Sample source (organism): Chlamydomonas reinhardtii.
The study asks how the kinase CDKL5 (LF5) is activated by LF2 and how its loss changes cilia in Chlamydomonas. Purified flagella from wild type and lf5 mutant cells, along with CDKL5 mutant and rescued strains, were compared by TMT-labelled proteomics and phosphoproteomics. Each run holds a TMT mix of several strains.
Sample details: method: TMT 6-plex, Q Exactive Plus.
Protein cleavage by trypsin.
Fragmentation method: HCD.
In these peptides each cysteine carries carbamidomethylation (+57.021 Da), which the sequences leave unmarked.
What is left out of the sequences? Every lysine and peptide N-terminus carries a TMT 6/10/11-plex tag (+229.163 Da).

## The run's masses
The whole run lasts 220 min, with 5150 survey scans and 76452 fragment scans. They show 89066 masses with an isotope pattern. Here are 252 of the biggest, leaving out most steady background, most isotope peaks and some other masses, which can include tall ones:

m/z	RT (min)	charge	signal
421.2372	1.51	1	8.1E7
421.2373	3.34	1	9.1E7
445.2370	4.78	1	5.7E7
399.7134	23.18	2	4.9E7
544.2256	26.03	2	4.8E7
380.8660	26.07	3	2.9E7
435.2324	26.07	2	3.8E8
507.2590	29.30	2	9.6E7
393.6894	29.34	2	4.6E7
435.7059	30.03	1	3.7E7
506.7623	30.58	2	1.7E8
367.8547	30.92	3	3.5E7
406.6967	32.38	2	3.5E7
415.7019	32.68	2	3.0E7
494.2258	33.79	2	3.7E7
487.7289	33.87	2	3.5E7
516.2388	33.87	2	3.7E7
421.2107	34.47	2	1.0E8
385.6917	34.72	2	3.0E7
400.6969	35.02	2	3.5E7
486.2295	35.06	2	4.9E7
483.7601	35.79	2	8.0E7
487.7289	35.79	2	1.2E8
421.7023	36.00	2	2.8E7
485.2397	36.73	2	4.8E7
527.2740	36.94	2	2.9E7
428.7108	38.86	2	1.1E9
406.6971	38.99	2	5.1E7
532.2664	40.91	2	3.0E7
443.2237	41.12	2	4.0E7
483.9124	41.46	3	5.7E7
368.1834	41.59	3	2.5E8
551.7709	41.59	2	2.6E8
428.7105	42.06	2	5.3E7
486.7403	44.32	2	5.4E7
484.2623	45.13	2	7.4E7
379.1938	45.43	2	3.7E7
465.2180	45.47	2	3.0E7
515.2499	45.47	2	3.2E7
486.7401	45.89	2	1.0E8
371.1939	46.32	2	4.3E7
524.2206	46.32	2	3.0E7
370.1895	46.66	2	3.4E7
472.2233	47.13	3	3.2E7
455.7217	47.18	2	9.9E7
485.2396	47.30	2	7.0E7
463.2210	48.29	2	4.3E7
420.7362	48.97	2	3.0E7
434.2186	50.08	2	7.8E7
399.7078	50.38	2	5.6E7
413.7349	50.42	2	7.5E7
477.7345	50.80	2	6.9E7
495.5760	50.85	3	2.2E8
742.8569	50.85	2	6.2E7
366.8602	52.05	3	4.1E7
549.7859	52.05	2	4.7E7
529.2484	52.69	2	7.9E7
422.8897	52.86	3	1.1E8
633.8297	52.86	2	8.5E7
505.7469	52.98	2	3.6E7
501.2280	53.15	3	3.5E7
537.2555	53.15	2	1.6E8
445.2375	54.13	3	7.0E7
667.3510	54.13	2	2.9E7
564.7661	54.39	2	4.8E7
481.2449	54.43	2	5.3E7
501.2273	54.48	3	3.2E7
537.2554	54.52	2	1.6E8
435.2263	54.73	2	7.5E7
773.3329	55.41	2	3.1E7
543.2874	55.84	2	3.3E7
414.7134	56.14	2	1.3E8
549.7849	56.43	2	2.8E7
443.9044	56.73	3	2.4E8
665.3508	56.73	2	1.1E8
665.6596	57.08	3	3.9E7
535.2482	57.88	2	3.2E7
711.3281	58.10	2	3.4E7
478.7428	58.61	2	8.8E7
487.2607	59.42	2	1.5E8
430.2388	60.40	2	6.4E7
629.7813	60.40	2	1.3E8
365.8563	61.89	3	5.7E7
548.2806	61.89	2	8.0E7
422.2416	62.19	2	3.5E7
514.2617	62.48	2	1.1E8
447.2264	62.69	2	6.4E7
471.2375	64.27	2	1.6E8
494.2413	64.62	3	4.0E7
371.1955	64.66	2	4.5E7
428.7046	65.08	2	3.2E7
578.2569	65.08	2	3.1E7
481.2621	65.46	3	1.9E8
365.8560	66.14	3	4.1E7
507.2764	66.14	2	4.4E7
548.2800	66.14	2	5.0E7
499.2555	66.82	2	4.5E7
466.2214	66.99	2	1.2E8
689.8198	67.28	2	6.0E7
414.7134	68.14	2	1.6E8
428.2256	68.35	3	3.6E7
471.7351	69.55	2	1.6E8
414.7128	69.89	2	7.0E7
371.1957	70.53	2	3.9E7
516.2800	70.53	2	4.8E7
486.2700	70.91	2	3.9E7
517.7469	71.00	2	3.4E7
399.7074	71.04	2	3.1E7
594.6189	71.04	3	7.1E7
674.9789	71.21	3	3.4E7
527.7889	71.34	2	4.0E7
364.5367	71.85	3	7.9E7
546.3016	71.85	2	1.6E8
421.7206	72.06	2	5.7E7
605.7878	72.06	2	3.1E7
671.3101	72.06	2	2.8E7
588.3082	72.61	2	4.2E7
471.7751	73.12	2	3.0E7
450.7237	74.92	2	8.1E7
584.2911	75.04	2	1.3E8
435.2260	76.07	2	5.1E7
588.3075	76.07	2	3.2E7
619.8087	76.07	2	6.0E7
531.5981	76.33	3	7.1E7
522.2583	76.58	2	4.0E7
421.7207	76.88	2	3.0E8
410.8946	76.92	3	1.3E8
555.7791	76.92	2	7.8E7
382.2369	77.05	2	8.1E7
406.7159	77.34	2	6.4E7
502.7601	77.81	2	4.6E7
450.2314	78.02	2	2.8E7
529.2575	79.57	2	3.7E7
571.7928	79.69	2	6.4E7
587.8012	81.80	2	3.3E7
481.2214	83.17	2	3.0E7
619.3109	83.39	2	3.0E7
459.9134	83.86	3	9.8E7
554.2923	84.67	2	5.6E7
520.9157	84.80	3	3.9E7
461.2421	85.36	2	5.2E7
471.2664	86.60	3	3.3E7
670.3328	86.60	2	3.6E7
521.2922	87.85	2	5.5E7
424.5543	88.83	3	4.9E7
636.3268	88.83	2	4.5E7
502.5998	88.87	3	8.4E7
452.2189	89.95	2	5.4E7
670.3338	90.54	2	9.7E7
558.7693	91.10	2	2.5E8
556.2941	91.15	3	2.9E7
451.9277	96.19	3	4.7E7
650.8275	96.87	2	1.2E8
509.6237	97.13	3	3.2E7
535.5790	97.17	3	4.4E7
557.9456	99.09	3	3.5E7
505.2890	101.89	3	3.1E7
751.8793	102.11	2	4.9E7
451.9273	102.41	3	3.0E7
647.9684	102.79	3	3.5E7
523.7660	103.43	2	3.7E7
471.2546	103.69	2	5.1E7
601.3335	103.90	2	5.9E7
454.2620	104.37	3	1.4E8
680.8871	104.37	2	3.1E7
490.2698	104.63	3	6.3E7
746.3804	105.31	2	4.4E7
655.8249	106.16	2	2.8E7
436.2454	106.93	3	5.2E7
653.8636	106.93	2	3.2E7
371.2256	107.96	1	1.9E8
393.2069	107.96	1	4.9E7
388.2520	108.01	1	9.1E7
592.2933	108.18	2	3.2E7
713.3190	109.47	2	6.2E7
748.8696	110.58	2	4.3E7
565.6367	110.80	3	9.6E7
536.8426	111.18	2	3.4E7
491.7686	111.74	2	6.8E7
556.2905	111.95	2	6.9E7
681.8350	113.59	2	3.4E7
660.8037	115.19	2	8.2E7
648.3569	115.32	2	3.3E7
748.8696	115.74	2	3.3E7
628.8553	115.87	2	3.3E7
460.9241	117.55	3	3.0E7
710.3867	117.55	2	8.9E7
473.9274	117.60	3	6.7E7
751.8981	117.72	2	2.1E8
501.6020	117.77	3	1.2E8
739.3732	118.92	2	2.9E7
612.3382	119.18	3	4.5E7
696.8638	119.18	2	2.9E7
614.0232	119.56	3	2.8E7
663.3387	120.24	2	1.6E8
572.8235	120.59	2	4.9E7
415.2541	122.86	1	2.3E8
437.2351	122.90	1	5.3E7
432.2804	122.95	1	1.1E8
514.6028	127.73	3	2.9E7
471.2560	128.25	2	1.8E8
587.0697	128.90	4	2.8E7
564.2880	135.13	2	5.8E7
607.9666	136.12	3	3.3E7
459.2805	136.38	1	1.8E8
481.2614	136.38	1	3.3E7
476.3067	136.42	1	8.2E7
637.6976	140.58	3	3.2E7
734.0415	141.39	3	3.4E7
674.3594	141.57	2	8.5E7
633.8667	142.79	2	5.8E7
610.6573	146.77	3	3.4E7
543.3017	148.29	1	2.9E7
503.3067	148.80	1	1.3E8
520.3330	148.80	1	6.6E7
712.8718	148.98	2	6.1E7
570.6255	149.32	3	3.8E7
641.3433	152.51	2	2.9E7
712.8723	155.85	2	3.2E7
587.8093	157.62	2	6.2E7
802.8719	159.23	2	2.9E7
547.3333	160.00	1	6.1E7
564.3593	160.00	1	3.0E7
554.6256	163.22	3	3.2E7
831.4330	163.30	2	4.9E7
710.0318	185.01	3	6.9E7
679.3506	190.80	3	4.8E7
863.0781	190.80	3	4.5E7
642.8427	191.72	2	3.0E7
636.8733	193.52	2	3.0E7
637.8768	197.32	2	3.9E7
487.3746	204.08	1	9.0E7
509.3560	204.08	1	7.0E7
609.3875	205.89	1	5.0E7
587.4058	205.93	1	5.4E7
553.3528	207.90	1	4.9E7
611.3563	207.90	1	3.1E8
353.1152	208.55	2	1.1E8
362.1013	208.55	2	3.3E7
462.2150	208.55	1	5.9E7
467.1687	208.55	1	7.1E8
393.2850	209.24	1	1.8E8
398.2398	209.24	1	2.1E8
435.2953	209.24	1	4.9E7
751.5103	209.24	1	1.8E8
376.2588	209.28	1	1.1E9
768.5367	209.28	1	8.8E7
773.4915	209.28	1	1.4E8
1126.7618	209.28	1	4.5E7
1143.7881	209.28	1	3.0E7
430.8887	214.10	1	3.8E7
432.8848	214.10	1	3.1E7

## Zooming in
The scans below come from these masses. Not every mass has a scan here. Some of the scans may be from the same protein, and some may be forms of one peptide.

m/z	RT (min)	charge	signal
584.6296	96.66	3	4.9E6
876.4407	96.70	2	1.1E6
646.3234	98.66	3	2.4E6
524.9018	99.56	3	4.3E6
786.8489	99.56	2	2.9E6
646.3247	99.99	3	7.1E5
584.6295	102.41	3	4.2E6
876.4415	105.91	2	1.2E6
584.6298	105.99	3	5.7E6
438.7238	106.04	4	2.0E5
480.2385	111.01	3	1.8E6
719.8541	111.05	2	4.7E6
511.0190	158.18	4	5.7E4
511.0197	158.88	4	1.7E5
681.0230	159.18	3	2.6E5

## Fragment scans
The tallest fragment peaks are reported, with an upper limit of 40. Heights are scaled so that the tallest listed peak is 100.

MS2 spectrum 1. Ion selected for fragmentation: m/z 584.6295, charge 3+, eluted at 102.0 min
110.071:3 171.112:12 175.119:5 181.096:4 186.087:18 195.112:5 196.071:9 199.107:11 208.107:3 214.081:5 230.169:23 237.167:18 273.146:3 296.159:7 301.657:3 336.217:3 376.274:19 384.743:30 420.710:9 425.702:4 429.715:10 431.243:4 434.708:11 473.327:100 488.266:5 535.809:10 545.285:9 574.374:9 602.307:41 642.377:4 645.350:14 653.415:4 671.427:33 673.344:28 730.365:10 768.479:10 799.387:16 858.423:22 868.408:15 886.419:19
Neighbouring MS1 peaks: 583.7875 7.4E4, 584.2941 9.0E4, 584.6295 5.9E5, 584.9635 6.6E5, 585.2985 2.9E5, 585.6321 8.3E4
Ions assigned: 171.112 -> internal PT-CO | 181.096 -> internal PT-H2O | 186.087 -> internal GGA | 195.112 -> internal PP | 199.107 -> internal PT | 230.169 -> whole tag | 237.167 -> y(2)++ | 296.159 -> internal PPT | 336.217 -> y(4)++ | 376.274 -> y(1) | 384.743 -> y(5)++ | 431.243 -> b(3) | 473.327 -> y(2) | 488.266 -> b(4) | 545.285 -> b(5) | 574.374 -> y(3) | 602.307 -> b(6) | 645.350 -> a(7) | 653.415 -> y(4)-H2O | 671.427 -> y(4) | 673.344 -> b(7) | 730.365 -> b(8) | 768.479 -> y(5) | 799.387 -> b(9)-H2O | 886.419 -> b(10)-H3PO4
Match: GGSGGGAGSS[Phospho]PPTPK (low); or GGSGGGAGS[Phospho]SPPTPK (low)
From: Uncharacterized protein (CHLRE_17g740261v5, A0A2K3CRP4)

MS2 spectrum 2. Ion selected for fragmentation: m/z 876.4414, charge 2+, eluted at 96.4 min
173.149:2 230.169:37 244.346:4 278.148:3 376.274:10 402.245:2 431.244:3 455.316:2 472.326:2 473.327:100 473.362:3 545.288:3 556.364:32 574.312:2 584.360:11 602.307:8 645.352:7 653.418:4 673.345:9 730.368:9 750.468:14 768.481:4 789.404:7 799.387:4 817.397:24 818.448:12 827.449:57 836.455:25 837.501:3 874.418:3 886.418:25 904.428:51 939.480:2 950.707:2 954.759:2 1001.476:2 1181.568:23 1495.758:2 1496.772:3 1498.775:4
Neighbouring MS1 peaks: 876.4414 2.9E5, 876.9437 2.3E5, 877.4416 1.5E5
Ions assigned: 230.169 -> whole tag | 376.274 -> y(1) | 431.244 -> b(3) | 455.316 -> y(2)-H2O | 473.327 -> y(2) | 545.288 -> b(5) | 556.364 -> y(3)-H3PO4 | 574.312 -> a(6) | 602.307 -> b(6) | 645.352 -> a(7) | 653.418 -> y(4)-H3PO4 | 673.345 -> b(7) | 730.368 -> b(8) | 750.468 -> y(5)-H3PO4 | 789.404 -> a(9) | 799.387 -> b(9)-H2O | 817.397 -> b(9) | 827.449 -> precursor-H3PO4++ | 837.501 -> y(6)-H3PO4 | 886.418 -> b(10)-H2O | 904.428 -> b(10) | 1001.476 -> b(11) | 1181.568 -> b(13)-H3PO4
Match: GGSGGGAGSSPPT[Phospho]PK (very high)
From: Uncharacterized protein (CHLRE_17g740261v5, A0A2K3CRP4)

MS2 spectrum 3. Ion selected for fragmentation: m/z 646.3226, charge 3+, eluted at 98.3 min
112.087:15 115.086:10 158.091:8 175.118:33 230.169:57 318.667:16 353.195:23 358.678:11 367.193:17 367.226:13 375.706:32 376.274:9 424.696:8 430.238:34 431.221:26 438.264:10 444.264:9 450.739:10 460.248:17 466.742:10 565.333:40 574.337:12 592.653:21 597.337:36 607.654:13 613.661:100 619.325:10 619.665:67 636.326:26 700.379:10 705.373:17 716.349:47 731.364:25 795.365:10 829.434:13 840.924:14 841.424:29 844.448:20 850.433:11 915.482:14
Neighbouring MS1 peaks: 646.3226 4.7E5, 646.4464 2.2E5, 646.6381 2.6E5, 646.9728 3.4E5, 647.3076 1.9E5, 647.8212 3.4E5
Ions assigned: 112.087 -> immonium R-NH3 | 158.091 -> y(1)-NH3 | 175.118 -> y(1) | 230.169 -> whole tag | 430.238 -> y(4) | 613.661 -> precursor-H3PO4+++ | 705.373 -> b(16)-H3PO4++ | 716.349 -> b(8) | 829.434 -> b(9)
Match: GGSGGGGGLAAAAARS[Phospho]PASR (low)
From: Uncharacterized protein (CHLRE_17g740261v5, A0A2K3CRP4), if the peptide is right

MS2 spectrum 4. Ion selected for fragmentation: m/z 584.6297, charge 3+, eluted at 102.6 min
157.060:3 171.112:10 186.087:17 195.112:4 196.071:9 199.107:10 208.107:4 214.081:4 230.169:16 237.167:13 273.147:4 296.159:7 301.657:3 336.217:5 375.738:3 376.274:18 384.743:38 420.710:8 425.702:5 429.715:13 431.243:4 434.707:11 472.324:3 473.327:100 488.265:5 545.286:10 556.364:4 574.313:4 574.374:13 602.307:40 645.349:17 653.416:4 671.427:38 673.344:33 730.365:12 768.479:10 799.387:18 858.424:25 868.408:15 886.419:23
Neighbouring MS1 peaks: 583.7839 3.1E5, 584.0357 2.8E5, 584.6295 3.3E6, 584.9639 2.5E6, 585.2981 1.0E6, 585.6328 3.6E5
Same neutral mass as scan 2, in a different charge state, but 6 min later. A modification may sit on another residue here, which would move the fragments between the two sites. Recurring here: scan 2's b(3), b(5), b(6), b(7), b(8), y(1) and y(2).
Ions assigned: 171.112 -> internal PT-CO | 186.087 -> internal GGA | 195.112 -> internal PP | 199.107 -> internal PT | 230.169 -> whole tag | 237.167 -> y(2)++ | 296.159 -> internal PPT | 336.217 -> y(4)++ | 375.738 -> y(5)-H2O++ | 376.274 -> y(1) | 384.743 -> y(5)++ | 431.243 -> b(3) | 473.327 -> y(2) | 488.265 -> b(4) | 545.286 -> b(5) | 556.364 -> y(3)-H2O | 574.313 -> a(6) | 574.374 -> y(3) | 602.307 -> b(6) | 645.349 -> a(7) | 653.416 -> y(4)-H2O | 671.427 -> y(4) | 673.344 -> b(7) | 730.365 -> b(8) | 768.479 -> y(5) | 799.387 -> b(9)-H2O | 886.419 -> b(10)-H3PO4
Match: GGSGGGAGSS[Phospho]PPTPK (low); or GGSGGGAGS[Phospho]SPPTPK (low)
From: Uncharacterized protein (CHLRE_17g740261v5, A0A2K3CRP4)

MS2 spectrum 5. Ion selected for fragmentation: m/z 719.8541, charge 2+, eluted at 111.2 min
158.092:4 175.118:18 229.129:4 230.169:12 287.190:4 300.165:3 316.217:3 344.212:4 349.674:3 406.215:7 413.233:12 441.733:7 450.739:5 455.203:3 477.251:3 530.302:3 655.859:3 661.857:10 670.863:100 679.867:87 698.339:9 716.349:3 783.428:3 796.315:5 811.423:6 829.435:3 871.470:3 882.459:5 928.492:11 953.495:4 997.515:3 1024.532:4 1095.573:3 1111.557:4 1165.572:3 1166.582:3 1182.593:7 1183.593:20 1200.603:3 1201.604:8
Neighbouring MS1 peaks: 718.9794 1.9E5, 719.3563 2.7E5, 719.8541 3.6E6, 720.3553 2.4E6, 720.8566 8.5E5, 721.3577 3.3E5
Ions assigned: 158.092 -> y(1)-NH3 | 175.118 -> y(1) | 229.129 -> y(2)-NH3 | 230.169 -> whole tag | 287.190 -> b(1) | 300.165 -> y(3)-NH3 | 316.217 -> a(2) | 344.212 -> b(2) | 413.233 -> b(3)-H3PO4 | 530.302 -> y(6) | 670.863 -> precursor-H3PO4++ | 698.339 -> b(8)-H3PO4 | 796.315 -> b(8) | 811.423 -> b(9)-H3PO4 | 871.470 -> y(11) | 882.459 -> b(10)-H3PO4 | 928.492 -> y(12) | 953.495 -> b(11)-H3PO4 | 997.515 -> y(13)-H3PO4 | 1024.532 -> b(12)-H3PO4 | 1095.573 -> b(13)-H3PO4
Match: GGS[Phospho]GGGGGLAAAAAR (very high)
From: Uncharacterized protein (CHLRE_17g740261v5, A0A2K3CRP4)

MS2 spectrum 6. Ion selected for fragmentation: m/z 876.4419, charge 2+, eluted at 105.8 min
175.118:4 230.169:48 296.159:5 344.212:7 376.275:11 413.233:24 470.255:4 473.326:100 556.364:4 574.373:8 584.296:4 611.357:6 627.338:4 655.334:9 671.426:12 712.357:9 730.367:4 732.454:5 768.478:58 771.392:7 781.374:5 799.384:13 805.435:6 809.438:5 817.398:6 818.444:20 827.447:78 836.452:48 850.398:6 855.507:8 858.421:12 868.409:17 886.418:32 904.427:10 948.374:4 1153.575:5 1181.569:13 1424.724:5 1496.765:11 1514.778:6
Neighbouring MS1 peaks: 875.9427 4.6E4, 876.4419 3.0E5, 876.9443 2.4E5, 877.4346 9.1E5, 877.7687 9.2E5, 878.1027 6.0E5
Ions assigned: 230.169 -> whole tag | 296.159 -> internal PPT | 344.212 -> b(2) | 376.275 -> y(1) | 413.233 -> b(3)-H3PO4 | 470.255 -> b(4)-H3PO4 | 473.326 -> y(2) | 556.364 -> y(3)-H2O | 574.373 -> y(3) | 584.296 -> b(6)-H3PO4 | 655.334 -> b(7)-H3PO4 | 671.426 -> y(4) | 712.357 -> b(8)-H3PO4 | 768.478 -> y(5) | 799.384 -> b(9)-H3PO4 | 827.447 -> precursor-H3PO4++ | 855.507 -> y(6) | 886.418 -> b(10)-H3PO4 | 1181.569 -> b(13)-H3PO4
Match: GGS[Phospho]GGGAGSSPPTPK (very high)
From: Uncharacterized protein (CHLRE_17g740261v5, A0A2K3CRP4)

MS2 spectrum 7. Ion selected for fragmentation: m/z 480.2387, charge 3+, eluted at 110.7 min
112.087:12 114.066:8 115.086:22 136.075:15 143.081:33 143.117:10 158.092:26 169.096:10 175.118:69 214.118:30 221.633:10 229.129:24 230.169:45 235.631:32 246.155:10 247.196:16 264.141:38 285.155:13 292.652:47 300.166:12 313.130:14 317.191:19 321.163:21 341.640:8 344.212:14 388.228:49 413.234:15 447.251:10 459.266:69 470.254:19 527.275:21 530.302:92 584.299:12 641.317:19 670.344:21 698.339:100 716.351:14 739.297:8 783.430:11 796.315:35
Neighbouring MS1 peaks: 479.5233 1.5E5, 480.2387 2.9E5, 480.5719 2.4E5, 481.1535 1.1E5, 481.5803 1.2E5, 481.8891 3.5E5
The same neutral mass as scan 5, in a different charge state and at about the same time. Shared peaks include that scan's b(2), b(8), y(1) and y(6).
Ions assigned: 112.087 -> immonium R-NH3 | 115.086 -> internal AA-CO | 143.081 -> internal AA | 158.092 -> y(1)-NH3 | 175.118 -> y(1) | 214.118 -> internal AAA | 229.129 -> y(2)-NH3 | 230.169 -> whole tag | 246.155 -> y(2) | 285.155 -> internal GGGL | 300.166 -> y(3)-NH3 | 317.191 -> y(3) | 344.212 -> b(2) | 388.228 -> y(4) | 413.234 -> b(3)-H3PO4 | 459.266 -> y(5) | 470.254 -> b(4)-H3PO4 | 527.275 -> b(5)-H3PO4 | 530.302 -> y(6) | 584.299 -> b(6)-H3PO4 | 641.317 -> b(7)-H3PO4 | 698.339 -> b(8)-H3PO4 | 739.297 -> b(7) | 796.315 -> b(8)
Match: GGS[Phospho]GGGGGLAAAAAR (very high)
From: Uncharacterized protein (CHLRE_17g740261v5, A0A2K3CRP4)

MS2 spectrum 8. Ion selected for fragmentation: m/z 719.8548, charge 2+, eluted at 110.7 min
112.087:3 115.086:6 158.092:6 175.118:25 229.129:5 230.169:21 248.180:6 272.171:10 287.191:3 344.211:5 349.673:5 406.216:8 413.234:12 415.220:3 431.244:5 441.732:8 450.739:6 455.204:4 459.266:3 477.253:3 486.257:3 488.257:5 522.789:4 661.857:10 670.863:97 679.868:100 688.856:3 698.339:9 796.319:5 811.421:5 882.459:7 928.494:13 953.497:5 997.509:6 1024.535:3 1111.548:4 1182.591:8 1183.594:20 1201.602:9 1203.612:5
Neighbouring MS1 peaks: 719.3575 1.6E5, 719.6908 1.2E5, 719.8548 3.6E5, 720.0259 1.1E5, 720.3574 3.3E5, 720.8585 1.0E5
Same neutral mass as scan 7, at another charge and at about the same time. The peaks in common include scan 7's b(2), b(8), y(1) and y(5).
Ions assigned: 112.087 -> immonium R-NH3 | 158.092 -> y(1)-NH3 | 175.118 -> y(1) | 229.129 -> y(2)-NH3 | 230.169 -> whole tag | 287.191 -> b(1) | 344.211 -> b(2) | 413.234 -> b(3)-H3PO4 | 459.266 -> y(5) | 670.863 -> precursor-H3PO4++ | 698.339 -> b(8)-H3PO4 | 796.319 -> b(8) | 811.421 -> b(9)-H3PO4 | 882.459 -> b(10)-H3PO4 | 928.494 -> y(12) | 953.497 -> b(11)-H3PO4 | 997.509 -> y(13)-H3PO4 | 1024.535 -> b(12)-H3PO4
Match: GGS[Phospho]GGGGGLAAAAAR (very high)
From: Uncharacterized protein (CHLRE_17g740261v5, A0A2K3CRP4)

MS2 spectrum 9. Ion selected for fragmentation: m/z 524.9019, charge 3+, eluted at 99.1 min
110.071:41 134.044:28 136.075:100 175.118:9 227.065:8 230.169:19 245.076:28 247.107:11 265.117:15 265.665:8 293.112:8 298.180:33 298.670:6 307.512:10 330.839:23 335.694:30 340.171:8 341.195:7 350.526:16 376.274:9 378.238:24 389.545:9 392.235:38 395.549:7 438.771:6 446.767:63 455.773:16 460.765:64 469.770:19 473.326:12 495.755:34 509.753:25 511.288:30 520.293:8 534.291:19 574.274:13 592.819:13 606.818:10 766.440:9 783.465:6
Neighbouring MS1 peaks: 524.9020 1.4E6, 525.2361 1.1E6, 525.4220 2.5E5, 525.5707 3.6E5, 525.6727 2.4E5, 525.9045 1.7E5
Ions assigned: 110.071 -> immonium H | 134.044 -> y(1) | 136.075 -> immonium Y | 230.169 -> whole tag | 245.076 -> y(2)-H2O | 265.117 -> internal EY-CO | 265.665 -> b(3)++ | 293.112 -> internal EY | 335.694 -> b(5)-H3PO4++ | 392.235 -> b(6)-H3PO4++ | 460.765 -> b(7)-H3PO4++ | 509.753 -> b(7)++ | 574.274 -> b(8)++ | 606.818 -> b(9)-H3PO4++ | 783.465 -> b(6)-H3PO4
Match: SGRAS[Phospho]LHEYED (high); or S[Phospho]GRASLHEYED (very low)
From: Uncharacterized protein (CHLRE_17g740261v5, A0A2K3CRP4)

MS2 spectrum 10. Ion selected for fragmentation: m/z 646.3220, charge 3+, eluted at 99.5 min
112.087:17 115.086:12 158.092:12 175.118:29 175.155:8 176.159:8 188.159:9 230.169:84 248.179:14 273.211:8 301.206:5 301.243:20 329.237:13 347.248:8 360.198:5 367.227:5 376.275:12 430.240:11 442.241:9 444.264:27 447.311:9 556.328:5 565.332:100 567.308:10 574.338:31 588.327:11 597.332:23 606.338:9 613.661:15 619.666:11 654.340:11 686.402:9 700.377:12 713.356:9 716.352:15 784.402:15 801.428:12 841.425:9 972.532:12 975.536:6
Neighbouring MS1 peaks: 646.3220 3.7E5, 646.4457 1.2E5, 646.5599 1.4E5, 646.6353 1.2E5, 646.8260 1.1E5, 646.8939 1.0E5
Ions assigned: 112.087 -> immonium R-NH3 | 158.092 -> y(1)-NH3 | 175.118 -> y(1) | 230.169 -> whole tag | 430.240 -> y(4) | 613.661 -> precursor-H3PO4+++ | 716.352 -> b(8)
Match: GGSGGGGGLAAAAARS[Phospho]PASR (low)
From: Uncharacterized protein (CHLRE_17g740261v5, A0A2K3CRP4), if the peptide is right

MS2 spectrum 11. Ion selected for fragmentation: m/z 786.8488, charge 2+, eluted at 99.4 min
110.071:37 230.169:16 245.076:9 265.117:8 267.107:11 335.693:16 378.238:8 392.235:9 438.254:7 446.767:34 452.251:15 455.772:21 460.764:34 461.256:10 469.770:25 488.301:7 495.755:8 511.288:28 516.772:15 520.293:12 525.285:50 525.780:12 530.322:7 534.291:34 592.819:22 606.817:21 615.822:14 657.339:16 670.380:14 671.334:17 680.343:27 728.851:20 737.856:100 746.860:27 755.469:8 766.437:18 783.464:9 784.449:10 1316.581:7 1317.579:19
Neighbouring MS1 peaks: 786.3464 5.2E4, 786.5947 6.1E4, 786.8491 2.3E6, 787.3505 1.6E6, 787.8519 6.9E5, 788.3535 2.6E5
Ions assigned: 110.071 -> immonium H | 230.169 -> whole tag | 245.076 -> y(2)-H2O | 267.107 -> internal HE | 335.693 -> b(5)-H3PO4++ | 392.235 -> b(6)-H3PO4++ | 460.764 -> b(7)-H3PO4++ | 525.285 -> b(8)-H3PO4++ | 530.322 -> b(3) | 606.817 -> b(9)-H3PO4++ | 670.380 -> b(5)-H3PO4 | 671.334 -> b(10)-H3PO4++ | 737.856 -> precursor-H3PO4++ | 783.464 -> b(6)-H3PO4
Match: SGRAS[Phospho]LHEYED (high); or S[Phospho]GRASLHEYED (very low)
From: Uncharacterized protein (CHLRE_17g740261v5, A0A2K3CRP4)

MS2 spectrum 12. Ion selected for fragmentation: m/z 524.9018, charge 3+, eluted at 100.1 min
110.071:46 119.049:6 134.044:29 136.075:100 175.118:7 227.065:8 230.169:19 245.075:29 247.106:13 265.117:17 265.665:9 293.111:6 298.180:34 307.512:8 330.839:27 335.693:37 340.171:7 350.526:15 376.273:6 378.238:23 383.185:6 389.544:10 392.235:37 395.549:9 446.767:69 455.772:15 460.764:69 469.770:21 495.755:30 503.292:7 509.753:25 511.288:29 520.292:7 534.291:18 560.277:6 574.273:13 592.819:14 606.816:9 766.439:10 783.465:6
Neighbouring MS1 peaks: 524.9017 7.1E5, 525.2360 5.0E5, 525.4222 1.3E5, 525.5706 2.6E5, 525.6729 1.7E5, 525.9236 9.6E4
Same precursor as scan 9. Shared peaks include that scan's b(3)++, b(7)++, b(8)++ and y(1).
Ions assigned: 110.071 -> immonium H | 134.044 -> y(1) | 136.075 -> immonium Y | 230.169 -> whole tag | 245.075 -> y(2)-H2O | 265.117 -> internal EY-CO | 265.665 -> b(3)++ | 293.111 -> internal EY | 335.693 -> b(5)-H3PO4++ | 392.235 -> b(6)-H3PO4++ | 460.764 -> b(7)-H3PO4++ | 509.753 -> b(7)++ | 574.273 -> b(8)++ | 606.816 -> b(9)-H3PO4++ | 783.465 -> b(6)-H3PO4
Match: SGRAS[Phospho]LHEYED (high); or S[Phospho]GRASLHEYED (very low)
From: Uncharacterized protein (CHLRE_17g740261v5, A0A2K3CRP4)

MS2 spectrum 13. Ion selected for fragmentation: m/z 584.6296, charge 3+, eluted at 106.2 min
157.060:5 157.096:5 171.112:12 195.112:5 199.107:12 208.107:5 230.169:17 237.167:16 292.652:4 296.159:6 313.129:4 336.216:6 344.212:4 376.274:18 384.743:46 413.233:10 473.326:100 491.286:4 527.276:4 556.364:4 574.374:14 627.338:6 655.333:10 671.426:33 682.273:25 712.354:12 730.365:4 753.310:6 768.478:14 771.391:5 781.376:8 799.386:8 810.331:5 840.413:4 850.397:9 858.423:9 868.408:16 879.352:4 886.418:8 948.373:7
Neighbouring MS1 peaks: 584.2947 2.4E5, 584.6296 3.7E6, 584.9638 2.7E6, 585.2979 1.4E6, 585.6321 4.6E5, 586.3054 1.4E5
Same neutral mass as scan 6, in a different charge state and at about the same time. The peaks in common include scan 6's b(2), y(1), y(2), y(3), y(4) and y(5).
Ions assigned: 171.112 -> internal PT-CO | 195.112 -> internal PP | 199.107 -> internal PT | 230.169 -> whole tag | 237.167 -> y(2)++ | 296.159 -> internal PPT | 336.216 -> y(4)++ | 344.212 -> b(2) | 376.274 -> y(1) | 384.743 -> y(5)++ | 413.233 -> b(3)-H3PO4 | 473.326 -> y(2) | 527.276 -> b(5)-H3PO4 | 556.364 -> y(3)-H2O | 574.374 -> y(3) | 655.333 -> b(7)-H3PO4 | 671.426 -> y(4) | 682.273 -> b(6) | 712.354 -> b(8)-H3PO4 | 753.310 -> b(7) | 768.478 -> y(5) | 799.386 -> b(9)-H3PO4 | 810.331 -> b(8) | 879.352 -> b(9)-H2O | 886.418 -> b(10)-H3PO4
Match: GGS[Phospho]GGGAGSSPPTPK (very high)
From: Uncharacterized protein (CHLRE_17g740261v5, A0A2K3CRP4)

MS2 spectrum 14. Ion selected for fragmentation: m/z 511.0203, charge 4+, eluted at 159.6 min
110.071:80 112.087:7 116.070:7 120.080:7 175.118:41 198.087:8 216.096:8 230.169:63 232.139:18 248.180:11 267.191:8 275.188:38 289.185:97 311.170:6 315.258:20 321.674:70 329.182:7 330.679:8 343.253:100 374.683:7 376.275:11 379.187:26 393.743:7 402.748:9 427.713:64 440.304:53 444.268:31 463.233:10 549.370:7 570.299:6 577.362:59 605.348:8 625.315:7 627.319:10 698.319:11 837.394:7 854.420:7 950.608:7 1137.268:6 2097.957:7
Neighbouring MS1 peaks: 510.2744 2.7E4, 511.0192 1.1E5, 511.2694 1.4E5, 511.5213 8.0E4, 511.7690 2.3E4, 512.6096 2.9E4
Ions assigned: 110.071 -> immonium H | 112.087 -> immonium R-NH3 | 175.118 -> y(1) | 230.169 -> whole tag | 232.139 -> y(2) | 289.185 -> b(3)++ | 315.258 -> a(1) | 321.674 -> y(7)-H2O++ | 330.679 -> y(7)++ | 343.253 -> b(1) | 379.187 -> y(8)-H2O++ | 393.743 -> b(5)-H2O++ | 402.748 -> b(5)++ | 427.713 -> y(9)-H2O++ | 440.304 -> b(2) | 444.268 -> b(6)-H3PO4++ | 463.233 -> y(10)-H2O++ | 549.370 -> a(3) | 570.299 -> y(12)-H3PO4++ | 577.362 -> b(3) | 627.319 -> y(13)-H3PO4++ | 854.420 -> y(9)-H2O
Match: LPHLNT[Phospho]LAPN[Deamidated]GGARSGR (moderate)
From: Uncharacterized protein (CHLRE_17g740261v5, A0A2K3CRP4), if the peptide is right

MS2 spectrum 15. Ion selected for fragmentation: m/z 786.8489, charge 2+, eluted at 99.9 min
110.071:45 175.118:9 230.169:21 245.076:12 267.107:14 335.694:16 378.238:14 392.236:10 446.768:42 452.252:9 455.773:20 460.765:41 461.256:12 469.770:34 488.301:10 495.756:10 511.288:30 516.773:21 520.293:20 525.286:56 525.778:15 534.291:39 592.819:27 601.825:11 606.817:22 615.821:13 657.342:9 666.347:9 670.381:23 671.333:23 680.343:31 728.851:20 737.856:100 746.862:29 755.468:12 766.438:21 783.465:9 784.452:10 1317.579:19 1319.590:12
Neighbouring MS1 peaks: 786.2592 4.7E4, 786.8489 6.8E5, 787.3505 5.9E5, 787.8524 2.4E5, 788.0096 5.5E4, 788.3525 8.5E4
Ions assigned: 110.071 -> immonium H | 230.169 -> whole tag | 245.076 -> y(2)-H2O | 335.694 -> b(5)-H3PO4++ | 392.236 -> b(6)-H3PO4++ | 460.765 -> b(7)-H3PO4++ | 525.286 -> b(8)-H3PO4++ | 606.817 -> b(9)-H3PO4++ | 670.381 -> b(5)-H3PO4 | 671.333 -> b(10)-H3PO4++ | 737.856 -> precursor-H3PO4++ | 783.465 -> b(6)-H3PO4
Match: S[Phospho]GRASLHEYED (moderate); or SGRAS[Phospho]LHEYED (very low)
From: Uncharacterized protein (CHLRE_17g740261v5, A0A2K3CRP4)

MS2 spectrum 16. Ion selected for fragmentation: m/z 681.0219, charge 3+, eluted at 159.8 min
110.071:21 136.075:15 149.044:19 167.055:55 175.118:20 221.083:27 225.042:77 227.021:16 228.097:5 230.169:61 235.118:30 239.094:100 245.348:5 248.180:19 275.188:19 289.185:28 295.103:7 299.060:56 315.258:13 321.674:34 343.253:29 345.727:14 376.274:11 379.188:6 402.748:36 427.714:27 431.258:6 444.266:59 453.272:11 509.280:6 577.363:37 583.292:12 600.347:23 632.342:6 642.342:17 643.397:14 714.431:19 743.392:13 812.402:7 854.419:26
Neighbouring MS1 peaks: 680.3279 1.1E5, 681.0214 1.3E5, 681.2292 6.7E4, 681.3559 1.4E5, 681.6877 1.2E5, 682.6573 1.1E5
Ions assigned: 110.071 -> immonium H | 175.118 -> y(1) | 230.169 -> whole tag | 289.185 -> b(3)++ | 315.258 -> a(1) | 321.674 -> y(7)-H3PO4++ | 343.253 -> b(1) | 345.727 -> b(4)++ | 379.188 -> y(8)-H3PO4++ | 402.748 -> b(5)++ | 427.714 -> y(9)-H3PO4++ | 444.266 -> b(6)-H2O++ | 453.272 -> b(6)++ | 577.363 -> b(3) | 642.342 -> y(7)-H3PO4 | 854.419 -> y(9)-H3PO4
Match: LPHLNTLAPN[Deamidated]GGARS[Phospho]GR (low)
From: Uncharacterized protein (CHLRE_17g740261v5, A0A2K3CRP4), if the peptide is right

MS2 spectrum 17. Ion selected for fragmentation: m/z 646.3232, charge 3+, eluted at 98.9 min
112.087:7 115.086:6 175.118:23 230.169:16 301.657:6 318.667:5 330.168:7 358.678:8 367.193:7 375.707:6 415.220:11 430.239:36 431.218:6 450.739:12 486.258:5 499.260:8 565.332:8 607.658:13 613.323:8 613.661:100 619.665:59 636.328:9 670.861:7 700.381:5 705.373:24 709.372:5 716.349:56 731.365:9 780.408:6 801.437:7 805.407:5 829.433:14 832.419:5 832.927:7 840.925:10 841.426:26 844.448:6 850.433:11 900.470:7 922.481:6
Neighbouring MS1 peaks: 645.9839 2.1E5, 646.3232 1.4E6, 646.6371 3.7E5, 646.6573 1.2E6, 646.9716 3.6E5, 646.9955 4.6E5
Ions assigned: 112.087 -> immonium R-NH3 | 175.118 -> y(1) | 230.169 -> whole tag | 430.239 -> y(4) | 499.260 -> y(5)-H3PO4 | 613.661 -> precursor-H3PO4+++ | 670.861 -> b(15)++ | 705.373 -> b(16)-H3PO4++ | 716.349 -> b(8) | 801.437 -> a(9) | 829.433 -> b(9) | 832.927 -> b(19)-H3PO4++ | 900.470 -> b(10)
Match: GGSGGGGGLAAAAARS[Phospho]PASR (high)
From: Uncharacterized protein (CHLRE_17g740261v5, A0A2K3CRP4)

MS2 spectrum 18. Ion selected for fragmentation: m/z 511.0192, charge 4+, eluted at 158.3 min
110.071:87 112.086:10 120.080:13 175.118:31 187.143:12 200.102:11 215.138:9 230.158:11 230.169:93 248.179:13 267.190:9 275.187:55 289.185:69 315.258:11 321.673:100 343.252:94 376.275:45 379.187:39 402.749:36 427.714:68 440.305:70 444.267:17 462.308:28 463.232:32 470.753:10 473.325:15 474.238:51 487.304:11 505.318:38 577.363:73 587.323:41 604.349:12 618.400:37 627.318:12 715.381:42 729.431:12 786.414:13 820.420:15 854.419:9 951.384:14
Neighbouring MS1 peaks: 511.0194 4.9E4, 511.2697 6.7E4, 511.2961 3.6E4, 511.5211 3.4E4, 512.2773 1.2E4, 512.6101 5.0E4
Ions assigned: 110.071 -> immonium H | 112.086 -> immonium R-NH3 | 175.118 -> y(1) | 230.169 -> whole tag | 289.185 -> b(3)++ | 315.258 -> a(1) | 321.673 -> y(7)-H2O++ | 343.252 -> b(1) | 379.187 -> y(8)-H2O++ | 402.749 -> b(5)++ | 427.714 -> y(9)-H2O++ | 440.305 -> b(2) | 444.267 -> b(6)-H3PO4++ | 463.232 -> y(10)-H2O++ | 577.363 -> b(3) | 627.318 -> y(13)-H3PO4++ | 854.419 -> y(9)-H2O
Match: LPHLNT[Phospho]LAPN[Deamidated]GGARSGR (low)
From: Uncharacterized protein (CHLRE_17g740261v5, A0A2K3CRP4), if the peptide is right

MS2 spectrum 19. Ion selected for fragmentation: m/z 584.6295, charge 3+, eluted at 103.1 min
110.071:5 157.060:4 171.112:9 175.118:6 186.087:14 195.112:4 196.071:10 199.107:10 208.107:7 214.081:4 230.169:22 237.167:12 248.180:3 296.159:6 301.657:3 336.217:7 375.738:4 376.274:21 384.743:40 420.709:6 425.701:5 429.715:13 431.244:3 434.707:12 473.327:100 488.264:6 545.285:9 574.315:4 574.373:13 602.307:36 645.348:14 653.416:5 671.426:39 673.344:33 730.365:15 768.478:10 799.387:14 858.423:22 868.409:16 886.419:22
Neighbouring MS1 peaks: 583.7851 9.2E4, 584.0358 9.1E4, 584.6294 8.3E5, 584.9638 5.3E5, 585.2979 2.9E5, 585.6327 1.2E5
The same precursor as scan 13, but 3 min earlier. A modification may sit on another residue here, which would move the fragments between the two sites. Recurring here: scan 13's y(1), y(2), y(2)++, y(3), y(4), y(4)++, y(5) and y(5)++.
Ions assigned: 171.112 -> internal PT-CO | 186.087 -> internal GGA | 195.112 -> internal PP | 199.107 -> internal PT | 230.169 -> whole tag | 237.167 -> y(2)++ | 296.159 -> internal PPT | 336.217 -> y(4)++ | 375.738 -> y(5)-H2O++ | 376.274 -> y(1) | 384.743 -> y(5)++ | 431.244 -> b(3) | 473.327 -> y(2) | 488.264 -> b(4) | 545.285 -> b(5) | 574.315 -> a(6) | 574.373 -> y(3) | 602.307 -> b(6) | 645.348 -> a(7) | 653.416 -> y(4)-H2O | 671.426 -> y(4) | 673.344 -> b(7) | 730.365 -> b(8) | 768.478 -> y(5) | 799.387 -> b(9)-H2O | 886.419 -> b(10)-H3PO4
Match: GGSGGGAGSS[Phospho]PPTPK (low); or GGSGGGAGS[Phospho]SPPTPK (low)
From: Uncharacterized protein (CHLRE_17g740261v5, A0A2K3CRP4)

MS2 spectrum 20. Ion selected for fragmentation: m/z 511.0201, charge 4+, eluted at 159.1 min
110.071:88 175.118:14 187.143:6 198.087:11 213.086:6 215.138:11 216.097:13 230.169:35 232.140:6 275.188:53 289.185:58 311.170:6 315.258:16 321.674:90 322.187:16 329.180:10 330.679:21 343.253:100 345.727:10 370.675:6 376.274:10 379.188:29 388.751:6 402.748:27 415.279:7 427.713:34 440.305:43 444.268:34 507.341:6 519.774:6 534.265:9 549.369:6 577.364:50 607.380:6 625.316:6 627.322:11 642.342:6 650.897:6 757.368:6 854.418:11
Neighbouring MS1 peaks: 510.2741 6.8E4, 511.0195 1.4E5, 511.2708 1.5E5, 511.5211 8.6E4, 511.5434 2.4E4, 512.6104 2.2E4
Ions assigned: 110.071 -> immonium H | 175.118 -> y(1) | 187.143 -> internal TL-CO | 198.087 -> internal NT-H2O | 213.086 -> internal PN[Deamidated] | 215.138 -> internal TL | 216.097 -> internal NT | 230.169 -> whole tag | 232.140 -> y(2) | 289.185 -> b(3)++ | 311.170 -> internal LNT-H2O | 315.258 -> a(1) | 321.674 -> y(7)-H3PO4++ | 329.180 -> internal LNT | 343.253 -> b(1) | 345.727 -> b(4)++ | 379.188 -> y(8)-H3PO4++ | 402.748 -> b(5)++ | 427.713 -> y(9)-H3PO4++ | 440.305 -> b(2) | 444.268 -> b(6)-H2O++ | 519.774 -> y(11)-H3PO4++ | 549.369 -> a(3) | 577.364 -> b(3) | 627.322 -> y(13)-H3PO4++ | 642.342 -> y(7)-H3PO4 | 757.368 -> y(8)-H3PO4 | 854.418 -> y(9)-H3PO4
Match: LPHLNTLAPN[Deamidated]GGARS[Phospho]GR (moderate)
From: Uncharacterized protein (CHLRE_17g740261v5, A0A2K3CRP4), if the peptide is right

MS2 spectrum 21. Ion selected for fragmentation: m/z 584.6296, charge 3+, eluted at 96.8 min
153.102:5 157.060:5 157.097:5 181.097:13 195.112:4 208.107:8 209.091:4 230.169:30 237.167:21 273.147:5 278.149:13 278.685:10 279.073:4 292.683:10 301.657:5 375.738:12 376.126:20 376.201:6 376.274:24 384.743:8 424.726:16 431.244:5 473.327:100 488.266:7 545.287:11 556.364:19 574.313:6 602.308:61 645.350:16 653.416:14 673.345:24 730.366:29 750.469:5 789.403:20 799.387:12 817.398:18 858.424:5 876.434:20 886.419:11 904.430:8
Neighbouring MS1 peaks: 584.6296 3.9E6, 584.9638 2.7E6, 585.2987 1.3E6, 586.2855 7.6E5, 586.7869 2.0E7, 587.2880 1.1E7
The same precursor as scan 13, but 9 min earlier. A modification may sit on another residue here, which would move the fragments between the two sites. The peaks in common include that scan's y(1), y(2) and y(2)++.
Ions assigned: 195.112 -> internal PP | 230.169 -> whole tag | 237.167 -> y(2)++ | 278.685 -> y(3)-H3PO4++ | 279.073 -> internal PT[Phospho] | 375.738 -> y(5)-H3PO4++ | 376.126 -> internal PPT[Phospho] | 376.201 -> y(4)++ | 376.274 -> y(1) | 424.726 -> y(5)++ | 431.244 -> b(3) | 473.327 -> y(2) | 488.266 -> b(4) | 545.287 -> b(5) | 556.364 -> y(3)-H3PO4 | 574.313 -> a(6) | 602.308 -> b(6) | 645.350 -> a(7) | 653.416 -> y(4)-H3PO4 | 673.345 -> b(7) | 730.366 -> b(8) | 750.469 -> y(5)-H3PO4 | 789.403 -> a(9) | 799.387 -> b(9)-H2O | 817.398 -> b(9) | 876.434 -> precursor++ | 886.419 -> b(10)-H2O | 904.430 -> b(10)
Match: GGSGGGAGSSPPT[Phospho]PK (very high)
From: Uncharacterized protein (CHLRE_17g740261v5, A0A2K3CRP4)

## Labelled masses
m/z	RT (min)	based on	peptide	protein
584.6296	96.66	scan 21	GGSGGGAGSSPPT[Phospho]PK	Uncharacterized protein (A0A2K3CRP4)
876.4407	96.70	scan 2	GGSGGGAGSSPPT[Phospho]PK	Uncharacterized protein (A0A2K3CRP4)
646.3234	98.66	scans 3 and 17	GGSGGGGGLAAAAARS[Phospho]PASR	Uncharacterized protein (A0A2K3CRP4)
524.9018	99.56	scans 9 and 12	SGRAS[Phospho]LHEYED (site uncertain)	Uncharacterized protein (A0A2K3CRP4)
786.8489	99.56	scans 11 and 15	SGRAS[Phospho]LHEYED (site uncertain)	Uncharacterized protein (A0A2K3CRP4)
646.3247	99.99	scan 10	GGSGGGGGLAAAAARS[Phospho]PASR (uncertain)	Uncharacterized protein (A0A2K3CRP4), if the peptide is right
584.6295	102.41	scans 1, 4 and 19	GGSGGGAGSS[Phospho]PPTPK (site uncertain)	Uncharacterized protein (A0A2K3CRP4)
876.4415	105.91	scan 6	GGS[Phospho]GGGAGSSPPTPK	Uncharacterized protein (A0A2K3CRP4)
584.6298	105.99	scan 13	GGS[Phospho]GGGAGSSPPTPK	Uncharacterized protein (A0A2K3CRP4)
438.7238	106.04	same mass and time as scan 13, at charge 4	GGS[Phospho]GGGAGSSPPTPK	Uncharacterized protein (A0A2K3CRP4)
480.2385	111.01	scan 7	GGS[Phospho]GGGGGLAAAAAR	Uncharacterized protein (A0A2K3CRP4)
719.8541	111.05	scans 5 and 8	GGS[Phospho]GGGGGLAAAAAR	Uncharacterized protein (A0A2K3CRP4)
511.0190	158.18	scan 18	LPHLNT[Phospho]LAPN[Deamidated]GGARSGR (only a guess)	Uncharacterized protein (A0A2K3CRP4), if the peptide is right
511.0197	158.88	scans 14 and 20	LPHLNT[Phospho]LAPN[Deamidated]GGARSGR (uncertain)	Uncharacterized protein (A0A2K3CRP4), if the peptide is right
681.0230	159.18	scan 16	LPHLNTLAPN[Deamidated]GGARS[Phospho]GR (uncertain)	Uncharacterized protein (A0A2K3CRP4), if the peptide is right

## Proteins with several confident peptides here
- Scans 1, 2, 4, 5, 6, 7, 8, 9, 11, 12, 13, 15, 17, 19 and 21: 4 peptides of Uncharacterized protein (CHLRE_17g740261v5, A0A2K3CRP4). These scans cover residues 672-706 and 800-810 of its 810 residues. Scans 3, 10, 14, 16, 18 and 20 may belong here too.